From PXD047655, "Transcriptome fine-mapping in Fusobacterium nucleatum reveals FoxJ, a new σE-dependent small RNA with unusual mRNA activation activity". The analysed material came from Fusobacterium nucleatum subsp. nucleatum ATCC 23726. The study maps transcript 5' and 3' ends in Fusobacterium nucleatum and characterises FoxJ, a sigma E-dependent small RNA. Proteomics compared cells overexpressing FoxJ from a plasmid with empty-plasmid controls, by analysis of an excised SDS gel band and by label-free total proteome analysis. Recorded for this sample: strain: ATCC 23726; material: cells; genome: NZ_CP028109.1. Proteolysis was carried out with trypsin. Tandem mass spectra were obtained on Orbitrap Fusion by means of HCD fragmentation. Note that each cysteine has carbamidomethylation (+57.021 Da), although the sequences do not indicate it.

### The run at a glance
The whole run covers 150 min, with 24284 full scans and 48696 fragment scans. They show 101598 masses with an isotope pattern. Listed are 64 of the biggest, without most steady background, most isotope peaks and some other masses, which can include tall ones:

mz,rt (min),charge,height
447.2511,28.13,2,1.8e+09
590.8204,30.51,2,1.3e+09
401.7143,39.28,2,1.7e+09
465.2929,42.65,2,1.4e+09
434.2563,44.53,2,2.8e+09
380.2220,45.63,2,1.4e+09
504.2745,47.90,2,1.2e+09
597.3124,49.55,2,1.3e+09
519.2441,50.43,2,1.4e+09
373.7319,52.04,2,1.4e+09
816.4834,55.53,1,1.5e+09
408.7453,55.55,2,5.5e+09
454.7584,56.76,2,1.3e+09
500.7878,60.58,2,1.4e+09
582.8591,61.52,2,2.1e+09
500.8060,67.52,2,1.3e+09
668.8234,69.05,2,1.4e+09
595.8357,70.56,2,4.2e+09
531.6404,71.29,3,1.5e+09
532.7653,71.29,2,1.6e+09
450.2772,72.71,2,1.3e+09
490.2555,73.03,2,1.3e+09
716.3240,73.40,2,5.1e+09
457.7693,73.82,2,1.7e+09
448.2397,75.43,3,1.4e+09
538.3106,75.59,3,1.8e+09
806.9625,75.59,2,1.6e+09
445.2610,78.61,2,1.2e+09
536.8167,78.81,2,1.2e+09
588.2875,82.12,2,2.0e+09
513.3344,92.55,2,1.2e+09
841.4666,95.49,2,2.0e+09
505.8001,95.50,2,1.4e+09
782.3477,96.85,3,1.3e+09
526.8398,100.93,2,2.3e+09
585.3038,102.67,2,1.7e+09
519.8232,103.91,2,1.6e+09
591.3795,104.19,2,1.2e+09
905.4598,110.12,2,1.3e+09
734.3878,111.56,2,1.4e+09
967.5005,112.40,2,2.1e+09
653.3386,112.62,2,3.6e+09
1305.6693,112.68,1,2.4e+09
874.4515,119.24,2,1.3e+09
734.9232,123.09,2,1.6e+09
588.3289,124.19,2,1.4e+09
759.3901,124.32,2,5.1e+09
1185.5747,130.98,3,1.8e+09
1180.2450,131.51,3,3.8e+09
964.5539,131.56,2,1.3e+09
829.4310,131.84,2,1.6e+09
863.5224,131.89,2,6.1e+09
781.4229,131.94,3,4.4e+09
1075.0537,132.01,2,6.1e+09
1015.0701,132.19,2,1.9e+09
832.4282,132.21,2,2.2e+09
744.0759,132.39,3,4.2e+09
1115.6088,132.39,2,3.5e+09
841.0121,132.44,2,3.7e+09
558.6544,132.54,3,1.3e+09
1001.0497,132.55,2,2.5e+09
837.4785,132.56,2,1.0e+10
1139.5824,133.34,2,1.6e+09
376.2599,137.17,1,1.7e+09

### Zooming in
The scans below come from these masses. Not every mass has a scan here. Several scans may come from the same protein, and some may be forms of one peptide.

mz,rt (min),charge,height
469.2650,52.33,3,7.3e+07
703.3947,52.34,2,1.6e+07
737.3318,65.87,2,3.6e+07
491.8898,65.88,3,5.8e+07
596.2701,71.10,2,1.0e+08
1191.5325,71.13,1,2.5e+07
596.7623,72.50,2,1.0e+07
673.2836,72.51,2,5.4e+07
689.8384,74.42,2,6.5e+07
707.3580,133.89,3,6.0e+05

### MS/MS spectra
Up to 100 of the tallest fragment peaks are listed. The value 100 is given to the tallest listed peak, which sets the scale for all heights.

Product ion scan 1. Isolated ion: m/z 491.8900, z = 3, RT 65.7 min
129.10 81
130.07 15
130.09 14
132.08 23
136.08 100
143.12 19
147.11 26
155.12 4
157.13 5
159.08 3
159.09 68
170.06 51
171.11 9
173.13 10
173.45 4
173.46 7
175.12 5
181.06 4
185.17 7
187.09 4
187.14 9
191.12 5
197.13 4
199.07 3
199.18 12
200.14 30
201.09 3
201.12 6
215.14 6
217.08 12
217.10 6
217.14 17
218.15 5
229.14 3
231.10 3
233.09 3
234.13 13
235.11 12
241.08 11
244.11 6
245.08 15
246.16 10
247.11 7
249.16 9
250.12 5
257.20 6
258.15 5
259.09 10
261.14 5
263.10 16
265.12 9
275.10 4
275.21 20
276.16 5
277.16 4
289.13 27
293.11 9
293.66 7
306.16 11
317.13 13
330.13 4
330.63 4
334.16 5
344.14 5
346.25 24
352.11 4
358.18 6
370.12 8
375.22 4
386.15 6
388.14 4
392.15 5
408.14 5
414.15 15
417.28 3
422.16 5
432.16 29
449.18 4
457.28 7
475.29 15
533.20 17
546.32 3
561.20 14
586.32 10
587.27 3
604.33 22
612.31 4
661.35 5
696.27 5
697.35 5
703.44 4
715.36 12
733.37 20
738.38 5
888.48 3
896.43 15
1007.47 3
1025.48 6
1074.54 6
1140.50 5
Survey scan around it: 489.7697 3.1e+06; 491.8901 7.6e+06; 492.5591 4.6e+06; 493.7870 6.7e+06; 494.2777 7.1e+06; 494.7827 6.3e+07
Peak assignments: 147.11 (y1 +K) | 275.21 (y2 +K) | 346.25 (y3 +A) | 475.29 (y4 +E) | 604.33 (y5 +E) | 733.37 (y6 +E) | 896.43 (y7 +Y) | 1025.48 (y8 +E) | 1140.50 (y9 +D) | 334.16 (b2 +WF) | 449.18 (b3 +D) | 129.10 (y1-H2O) | 130.09 (y1-NH3) | 257.20 (y2-H2O) | 457.28 (y4-H2O) | 229.14 (y4-H2O++) | 586.32 (y5-H2O) | 293.66 (y5-H2O++) | 715.36 (y6-H2O) | 358.18 (y6-H2O++) | 1007.47 (y8-H2O) | 306.16 (a2) | 330.13 (int EEA) | 370.12 (int EEE-H2O) | 388.14 (int EEE) | 392.15 (int FDE) | 408.14 (int DEY) | 422.16 (int EYE) | 136.08 (imm(Y)) | 159.09 (imm(W))
Ranked matches:
  WFDEYEEEAKK (prob. 99%)
Protein: Glycine--tRNA ligase alpha subunit (glyQ, Q8RH45)

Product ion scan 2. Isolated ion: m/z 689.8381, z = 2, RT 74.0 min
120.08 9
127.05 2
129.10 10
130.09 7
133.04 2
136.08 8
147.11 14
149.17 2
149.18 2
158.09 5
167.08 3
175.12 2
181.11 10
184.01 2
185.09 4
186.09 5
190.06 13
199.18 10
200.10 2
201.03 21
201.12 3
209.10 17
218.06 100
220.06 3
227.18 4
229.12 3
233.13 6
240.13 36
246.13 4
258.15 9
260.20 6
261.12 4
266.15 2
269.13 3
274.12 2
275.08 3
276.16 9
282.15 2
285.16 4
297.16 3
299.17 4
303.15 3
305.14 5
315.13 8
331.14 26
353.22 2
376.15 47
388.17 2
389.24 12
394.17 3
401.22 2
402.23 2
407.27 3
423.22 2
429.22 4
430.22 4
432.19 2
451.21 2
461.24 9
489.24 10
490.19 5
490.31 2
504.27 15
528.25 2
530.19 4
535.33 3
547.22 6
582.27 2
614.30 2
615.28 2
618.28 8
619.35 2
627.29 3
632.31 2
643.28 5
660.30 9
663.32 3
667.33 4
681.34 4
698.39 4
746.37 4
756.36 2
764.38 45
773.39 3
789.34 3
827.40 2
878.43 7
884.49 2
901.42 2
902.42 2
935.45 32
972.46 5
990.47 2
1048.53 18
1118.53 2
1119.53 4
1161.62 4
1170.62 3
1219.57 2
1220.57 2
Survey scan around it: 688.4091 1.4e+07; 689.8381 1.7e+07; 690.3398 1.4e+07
Peak assignments: 147.11 (y1 +K) | 276.16 (y2 +E) | 389.24 (y3 +I) | 504.27 (y4 +D) | 667.33 (y5 +Y) | 764.38 (y6 +P) | 878.43 (y7 +N) | 935.45 (y8 +G) | 1048.53 (y9 +I) | 1161.62 (y10 +I) | 218.06 (b2 +GC) | 331.14 (b3 +I) | 129.10 (y1-H2O) | 130.09 (y1-NH3) | 258.15 (y2-H2O) | 746.37 (y6-H2O) | 190.06 (a2) | 303.15 (a3) | 199.18 (int II-CO) | 201.12 (int DI-CO) | 227.18 (int II) | 229.12 (int DI) | 233.13 (int PY-CO) | 246.13 (int CI-CO) | 261.12 (int PY) | 269.13 (int GNP) | 274.12 (int CI) | 285.16 (int IGN) | 376.15 (int PYD) | 432.19 (int GNPY) | 489.24 (int PYDI) | 490.19 (int NPYD) | 618.28 (int PYDIE) | 133.04 (imm(C(cam))) | 136.08 (imm(Y))
Ranked matches:
  GCIIGNPYDIEK (prob. 99%)
Protein: Glycine--tRNA ligase alpha subunit (glyQ, Q8RH45)

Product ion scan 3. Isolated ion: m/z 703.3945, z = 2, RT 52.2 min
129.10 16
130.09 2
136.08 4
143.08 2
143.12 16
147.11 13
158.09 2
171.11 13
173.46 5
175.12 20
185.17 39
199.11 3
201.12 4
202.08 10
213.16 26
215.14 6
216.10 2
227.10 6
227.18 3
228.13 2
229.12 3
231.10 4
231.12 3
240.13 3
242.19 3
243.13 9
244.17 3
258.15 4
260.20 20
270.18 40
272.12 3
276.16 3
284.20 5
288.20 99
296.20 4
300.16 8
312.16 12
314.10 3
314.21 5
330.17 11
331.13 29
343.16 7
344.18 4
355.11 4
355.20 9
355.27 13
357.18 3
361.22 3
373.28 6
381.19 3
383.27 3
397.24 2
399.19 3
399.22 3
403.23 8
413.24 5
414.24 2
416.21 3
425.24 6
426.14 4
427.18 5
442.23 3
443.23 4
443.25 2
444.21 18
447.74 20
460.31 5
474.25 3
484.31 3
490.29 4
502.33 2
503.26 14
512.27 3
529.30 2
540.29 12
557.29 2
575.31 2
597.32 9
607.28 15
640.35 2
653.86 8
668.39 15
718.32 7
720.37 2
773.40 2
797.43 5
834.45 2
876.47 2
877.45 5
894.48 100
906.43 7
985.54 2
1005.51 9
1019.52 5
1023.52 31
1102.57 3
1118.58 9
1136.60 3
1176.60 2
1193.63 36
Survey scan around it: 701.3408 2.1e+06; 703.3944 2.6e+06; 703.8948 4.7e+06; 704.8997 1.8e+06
Peak assignments: 175.12 (y1 +R) | 288.20 (y2 +I) | 403.23 (y3 +D) | 540.29 (y4 +H) | 668.39 (y5 +K) | 797.43 (y6 +E) | 894.48 (y7 +P) | 447.74 (y7++) | 1023.52 (y8 +E) | 512.27 (y8++) | 1136.60 (y9 +I) | 1193.63 (y10 +G) | 597.32 (y10++) | 653.86 (y11++ +L) | 213.16 (b2 +VL) | 270.18 (b3 +G) | 383.27 (b4 +I) | 1118.58 (b10) | 158.09 (y1-NH3) | 876.47 (y7-H2O) | 877.45 (y7-NH3) | 1005.51 (y8-H2O) | 503.26 (y8-H2O++) | 1176.60 (y10-NH3) | 425.24 (b8-NH3++) | 985.54 (b9-H2O) | 185.17 (a2) | 242.19 (a3) | 355.27 (a4) | 143.12 (int LG-CO) | 171.11 (int LG) | 199.11 (int EP-CO) | 201.12 (int DI-CO) | 215.14 (int IE-CO) | 227.10 (int EP) | 229.12 (int DI) | 240.13 (int EK-H2O) | 243.13 (int IE) | 258.15 (int EK) | 284.20 (int LGI) | 300.16 (int GIE) | 355.20 (int PEK) | 381.19 (int KHD) | 413.24 (int LGIE) | 607.28 (int PEKHD) | 720.37 (int PEKHDI)
Ranked matches:
  VLGIEPEKHDIR (prob. 99%)
Protein: Glycine--tRNA ligase alpha subunit (glyQ, Q8RH45)

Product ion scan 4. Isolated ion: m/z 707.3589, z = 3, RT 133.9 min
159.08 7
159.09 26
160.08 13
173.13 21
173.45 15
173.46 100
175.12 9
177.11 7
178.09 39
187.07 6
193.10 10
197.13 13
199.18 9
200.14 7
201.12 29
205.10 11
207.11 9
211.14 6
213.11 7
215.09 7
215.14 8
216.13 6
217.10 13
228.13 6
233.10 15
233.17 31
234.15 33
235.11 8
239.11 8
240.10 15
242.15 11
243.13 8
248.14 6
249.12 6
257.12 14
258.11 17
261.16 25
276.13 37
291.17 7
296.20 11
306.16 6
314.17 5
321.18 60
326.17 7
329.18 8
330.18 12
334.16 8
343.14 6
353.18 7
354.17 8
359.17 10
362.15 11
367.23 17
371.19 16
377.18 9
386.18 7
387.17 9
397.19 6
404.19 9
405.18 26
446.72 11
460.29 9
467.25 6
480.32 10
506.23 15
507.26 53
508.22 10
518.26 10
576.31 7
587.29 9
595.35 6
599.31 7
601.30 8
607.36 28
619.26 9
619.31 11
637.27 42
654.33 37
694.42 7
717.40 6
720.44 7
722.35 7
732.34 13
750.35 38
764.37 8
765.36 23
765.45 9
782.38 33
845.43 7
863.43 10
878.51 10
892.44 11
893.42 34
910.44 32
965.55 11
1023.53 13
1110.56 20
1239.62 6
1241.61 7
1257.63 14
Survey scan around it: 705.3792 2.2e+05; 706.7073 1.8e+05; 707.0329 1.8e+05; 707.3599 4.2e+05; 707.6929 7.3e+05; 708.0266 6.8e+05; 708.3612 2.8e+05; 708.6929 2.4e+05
Peak assignments: 234.15 (y2 +SK) | 321.18 (y3 +S) | 507.26 (y4 +W) | 654.33 (y5 +F) | 782.38 (y6 +Q) | 910.44 (y7 +Q) | 1023.53 (y8 +L) | 1110.56 (y9 +S) | 1257.63 (y10 +F) | 233.10 (b2 +MT) | 508.22 (b4 +FQ) | 637.27 (b5 +E) | 750.35 (b6 +I) | 863.43 (b7 +I) | 216.13 (y2-H2O) | 764.37 (y6-H2O) | 765.36 (y6-NH3) | 892.44 (y7-H2O) | 893.42 (y7-NH3) | 446.72 (y7-H2O++) | 1239.62 (y10-H2O) | 215.09 (b2-H2O) | 362.15 (b3-H2O) | 619.26 (b5-H2O) | 732.34 (b6-H2O) | 845.43 (b7-H2O) | 205.10 (a2) | 722.35 (a6) | 329.18 (int SLQ) | 353.18 (int QEI-H2O) | 359.17 (int TFQ-H2O) | 371.19 (int QEI) | 377.18 (int TFQ) | 387.17 (int FQE-H2O) | 404.19 (int QQF) | 405.18 (int FQE) | 506.23 (int TFQE) | 518.26 (int FQEI) | 159.09 (imm(W))
Ranked matches:
  MTFQEIIFSLQQFWSSK (prob. 99%)
Protein: Glycine--tRNA ligase alpha subunit (glyQ, Q8RH45)

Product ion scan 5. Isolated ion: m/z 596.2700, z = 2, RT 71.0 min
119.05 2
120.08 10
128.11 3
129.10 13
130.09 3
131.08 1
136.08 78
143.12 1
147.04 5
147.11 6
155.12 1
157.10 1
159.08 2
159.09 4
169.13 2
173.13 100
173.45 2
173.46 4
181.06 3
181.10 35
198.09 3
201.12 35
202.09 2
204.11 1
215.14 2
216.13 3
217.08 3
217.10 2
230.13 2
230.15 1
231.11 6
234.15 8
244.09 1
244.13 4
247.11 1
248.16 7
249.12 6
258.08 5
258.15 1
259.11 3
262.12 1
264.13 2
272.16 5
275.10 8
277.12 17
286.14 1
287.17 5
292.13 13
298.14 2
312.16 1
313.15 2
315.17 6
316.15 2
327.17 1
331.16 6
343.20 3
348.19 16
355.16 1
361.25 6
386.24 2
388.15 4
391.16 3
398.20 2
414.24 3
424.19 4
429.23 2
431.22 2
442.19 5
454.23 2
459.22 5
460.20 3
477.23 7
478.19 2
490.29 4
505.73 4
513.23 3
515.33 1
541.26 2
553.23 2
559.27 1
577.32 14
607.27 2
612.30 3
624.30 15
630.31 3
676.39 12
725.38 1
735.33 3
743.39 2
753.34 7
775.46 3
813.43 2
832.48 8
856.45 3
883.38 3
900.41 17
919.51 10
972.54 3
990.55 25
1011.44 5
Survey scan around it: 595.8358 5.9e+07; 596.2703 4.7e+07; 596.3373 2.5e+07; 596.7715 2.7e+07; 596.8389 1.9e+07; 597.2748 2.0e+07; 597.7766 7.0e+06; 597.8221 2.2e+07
Peak assignments: 147.11 (y1 +K) | 234.15 (y2 +S) | 348.19 (y3 +N) | 477.23 (y4 +E) | 624.30 (y5 +F) | 753.34 (y6 +E) | 900.41 (y7 +F) | 292.13 (b2 +YQ) | 129.10 (y1-H2O) | 130.09 (y1-NH3) | 216.13 (y2-H2O) | 331.16 (y3-NH3) | 459.22 (y4-H2O) | 460.20 (y4-NH3) | 607.27 (y5-NH3) | 735.33 (y6-H2O) | 883.38 (y7-NH3) | 442.19 (y7-NH3++) | 1011.44 (y8-NH3) | 505.73 (y8-H2O++) | 275.10 (b2-NH3) | 264.13 (a2) | 391.16 (int FEN) | 424.19 (int FEF) | 478.19 (int FENS) | 553.23 (int FEFE) | 120.08 (imm(F)) | 136.08 (imm(Y))
Ranked matches:
  YQFEFENSK (prob. 99%)
Protein: Glycine--tRNA ligase alpha subunit (glyQ, Q8RH45)
Probable co-eluting peptide: TVASGVVSEITK/2 at m/z 595.84, with 201.12 (b2) | 248.16 (y2) | 272.16 (b3) | 361.25 (y3) | 490.29 (y4) | 577.32 (y5) | 676.39 (y6) | 775.46 (y7) | 832.48 (y8) | 919.51 (y9) | 990.55 (y10)

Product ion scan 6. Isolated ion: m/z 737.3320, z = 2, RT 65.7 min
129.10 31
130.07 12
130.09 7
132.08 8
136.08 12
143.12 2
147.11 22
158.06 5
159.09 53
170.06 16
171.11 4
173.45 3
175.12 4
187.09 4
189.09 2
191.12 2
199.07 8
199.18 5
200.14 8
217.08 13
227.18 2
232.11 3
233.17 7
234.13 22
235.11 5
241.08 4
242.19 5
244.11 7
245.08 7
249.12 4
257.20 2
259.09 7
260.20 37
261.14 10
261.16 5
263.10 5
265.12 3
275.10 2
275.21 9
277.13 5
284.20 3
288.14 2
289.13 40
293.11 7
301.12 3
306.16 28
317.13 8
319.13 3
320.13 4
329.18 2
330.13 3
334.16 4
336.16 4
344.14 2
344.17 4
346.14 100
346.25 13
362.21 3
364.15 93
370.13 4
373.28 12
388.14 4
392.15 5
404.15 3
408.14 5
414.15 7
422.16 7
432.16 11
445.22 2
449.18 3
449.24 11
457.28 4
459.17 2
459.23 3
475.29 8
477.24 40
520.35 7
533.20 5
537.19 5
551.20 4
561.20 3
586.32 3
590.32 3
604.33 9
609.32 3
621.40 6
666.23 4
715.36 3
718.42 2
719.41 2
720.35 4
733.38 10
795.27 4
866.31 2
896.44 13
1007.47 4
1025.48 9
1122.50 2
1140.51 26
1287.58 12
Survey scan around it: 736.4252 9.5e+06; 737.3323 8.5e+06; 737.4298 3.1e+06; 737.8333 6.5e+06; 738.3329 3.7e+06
The same neutral mass as scan 1, in a different charge state and at about the same time. Shared peaks include that scan's y2, y3, y4, y5, y6, y7, y8 and y9.
Peak assignments: 147.11 (y1 +K) | 275.21 (y2 +K) | 346.25 (y3 +A) | 475.29 (y4 +E) | 604.33 (y5 +E) | 733.38 (y6 +E) | 896.44 (y7 +Y) | 1025.48 (y8 +E) | 1140.51 (y9 +D) | 1287.58 (y10 +F) | 334.16 (b2 +WF) | 449.18 (b3 +D) | 129.10 (y1-H2O) | 130.09 (y1-NH3) | 257.20 (y2-H2O) | 457.28 (y4-H2O) | 586.32 (y5-H2O) | 715.36 (y6-H2O) | 1007.47 (y8-H2O) | 1122.50 (y9-H2O) | 306.16 (a2) | 329.18 (int EAK) | 330.13 (int EEA) | 370.13 (int EEE-H2O) | 388.14 (int EEE) | 392.15 (int FDE) | 404.15 (int EYE-H2O) | 408.14 (int DEY) | 422.16 (int EYE) | 459.17 (int EEEA) | 537.19 (int DEYE) | 551.20 (int EYEE) | 136.08 (imm(Y)) | 159.09 (imm(W))
Ranked matches:
  WFDEYEEEAKK (prob. 99%)
Protein: Glycine--tRNA ligase alpha subunit (glyQ, Q8RH45)

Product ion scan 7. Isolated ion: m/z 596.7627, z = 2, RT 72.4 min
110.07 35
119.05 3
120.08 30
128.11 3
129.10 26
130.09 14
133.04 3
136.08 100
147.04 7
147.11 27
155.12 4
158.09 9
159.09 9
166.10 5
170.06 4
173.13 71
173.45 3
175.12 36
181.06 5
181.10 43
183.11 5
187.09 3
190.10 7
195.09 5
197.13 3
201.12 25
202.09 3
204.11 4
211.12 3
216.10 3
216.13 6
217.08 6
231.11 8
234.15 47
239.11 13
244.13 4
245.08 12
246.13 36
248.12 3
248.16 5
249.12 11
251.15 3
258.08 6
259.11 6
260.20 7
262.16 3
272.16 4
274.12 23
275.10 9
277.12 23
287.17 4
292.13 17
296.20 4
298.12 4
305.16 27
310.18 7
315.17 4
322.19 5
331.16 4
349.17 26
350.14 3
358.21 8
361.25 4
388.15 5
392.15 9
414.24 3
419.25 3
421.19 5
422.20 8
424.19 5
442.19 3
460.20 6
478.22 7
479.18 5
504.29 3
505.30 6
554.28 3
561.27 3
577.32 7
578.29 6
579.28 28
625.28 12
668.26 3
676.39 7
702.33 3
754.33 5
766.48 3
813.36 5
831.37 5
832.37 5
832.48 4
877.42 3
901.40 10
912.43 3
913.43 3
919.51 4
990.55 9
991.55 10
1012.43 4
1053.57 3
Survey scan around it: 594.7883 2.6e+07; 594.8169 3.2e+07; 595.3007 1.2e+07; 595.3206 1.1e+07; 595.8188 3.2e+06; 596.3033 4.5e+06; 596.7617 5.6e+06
Against scan 5, the neutral mass is about 0.99 Da heavier. The peaks in common include scan 5's b2, y1 and y2. Moved by the same mass: that scan's y3 to 349.17, y4 to 478.22, y5 to 625.28, y6 to 754.33, y7 to 901.40.
Peak assignments: 147.11 (y1 +K) | 234.15 (y2 +S) | 349.17 (y3 +N(deam)) | 478.22 (y4 +E) | 625.28 (y5 +F) | 754.33 (y6 +E) | 901.40 (y7 +F) | 292.13 (b2 +YQ) | 129.10 (y1-H2O) | 130.09 (y1-NH3) | 216.13 (y2-H2O) | 331.16 (y3-H2O) | 460.20 (y4-H2O) | 442.19 (y7-H2O++) | 1012.43 (y8-NH3) | 274.12 (b2-H2O) | 275.10 (b2-NH3) | 421.19 (b3-H2O) | 392.15 (int FEN(deam)) | 424.19 (int FEF) | 479.18 (int FEN(deam)S) | 120.08 (imm(F)) | 136.08 (imm(Y))
Ranked matches:
  YQFEFEN(deam)SK (prob. 99%)
Protein: Glycine--tRNA ligase alpha subunit (glyQ, Q8RH45)

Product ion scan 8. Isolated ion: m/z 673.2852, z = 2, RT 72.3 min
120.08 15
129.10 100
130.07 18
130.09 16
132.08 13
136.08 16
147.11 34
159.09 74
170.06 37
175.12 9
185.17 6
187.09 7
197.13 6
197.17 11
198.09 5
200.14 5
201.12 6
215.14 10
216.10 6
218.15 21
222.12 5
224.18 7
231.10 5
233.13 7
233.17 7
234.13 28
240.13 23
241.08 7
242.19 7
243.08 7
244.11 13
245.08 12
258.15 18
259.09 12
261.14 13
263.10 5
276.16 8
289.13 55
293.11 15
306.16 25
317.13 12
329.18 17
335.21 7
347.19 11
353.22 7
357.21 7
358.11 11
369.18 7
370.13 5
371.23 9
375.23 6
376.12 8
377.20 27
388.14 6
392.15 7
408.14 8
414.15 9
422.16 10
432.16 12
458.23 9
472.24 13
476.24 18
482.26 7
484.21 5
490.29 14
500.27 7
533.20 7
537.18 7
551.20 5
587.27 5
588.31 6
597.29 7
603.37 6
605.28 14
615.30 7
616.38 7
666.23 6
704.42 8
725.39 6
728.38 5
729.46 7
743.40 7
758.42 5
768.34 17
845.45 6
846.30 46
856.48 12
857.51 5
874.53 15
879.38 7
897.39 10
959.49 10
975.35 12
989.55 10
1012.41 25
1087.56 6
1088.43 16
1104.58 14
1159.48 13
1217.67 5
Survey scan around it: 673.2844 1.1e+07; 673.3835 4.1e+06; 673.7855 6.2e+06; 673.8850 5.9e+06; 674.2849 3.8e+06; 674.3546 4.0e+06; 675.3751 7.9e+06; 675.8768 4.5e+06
Compared with scan 1, this peptide measures about 128.09 Da lighter. The peaks in common include scan 1's y1. Shifted by that mass: that scan's y3 to 218.15 (y2 here), y4 to 347.19 (y3 here), y5 to 476.24 (y4 here), y6 to 605.28 (y5 here), y7 to 768.34 (y6 here).
Peak assignments: 147.11 (y1 +K) | 218.15 (y2 +A) | 347.19 (y3 +E) | 476.24 (y4 +E) | 605.28 (y5 +E) | 768.34 (y6 +Y) | 897.39 (y7 +E) | 1012.41 (y8 +D) | 1159.48 (y9 +F) | 129.10 (y1-H2O) | 130.09 (y1-NH3) | 200.14 (y2-H2O) | 201.12 (y2-NH3) | 329.18 (y3-H2O) | 458.23 (y4-H2O) | 587.27 (y5-H2O) | 879.38 (y7-H2O) | 306.16 (a2) | 370.13 (int EEE-H2O) | 388.14 (int EEE) | 392.15 (int FDE) | 408.14 (int DEY) | 422.16 (int EYE) | 537.18 (int DEYE) | 551.20 (int EYEE) | 120.08 (imm(F)) | 136.08 (imm(Y)) | 159.09 (imm(W))
Ranked matches:
  WFDEYEEEAK (prob. 99%)
Protein: Glycine--tRNA ligase alpha subunit (glyQ, Q8RH45)

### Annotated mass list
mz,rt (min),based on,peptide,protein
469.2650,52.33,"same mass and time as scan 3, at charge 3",VLGIEPEKHDIR,glyQ
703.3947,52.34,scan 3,VLGIEPEKHDIR,glyQ
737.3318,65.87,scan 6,WFDEYEEEAKK,glyQ
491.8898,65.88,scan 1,WFDEYEEEAKK,glyQ
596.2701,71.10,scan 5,YQFEFENSK,glyQ
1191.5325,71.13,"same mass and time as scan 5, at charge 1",YQFEFENSK,glyQ
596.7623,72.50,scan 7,YQFEFEN(deam)SK,glyQ
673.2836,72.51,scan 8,WFDEYEEEAK,glyQ
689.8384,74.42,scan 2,GCIIGNPYDIEK,glyQ
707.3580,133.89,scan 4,MTFQEIIFSLQQFWSSK,glyQ

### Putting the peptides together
- Scans 1, 2, 3, 4, 5, 6, 7 and 8: 6 peptides of Glycine--tRNA ligase alpha subunit (glyQ, Q8RH45). These scans cover residues 1-29, 98-109, 190-198 and 212-222 of its 290 residues.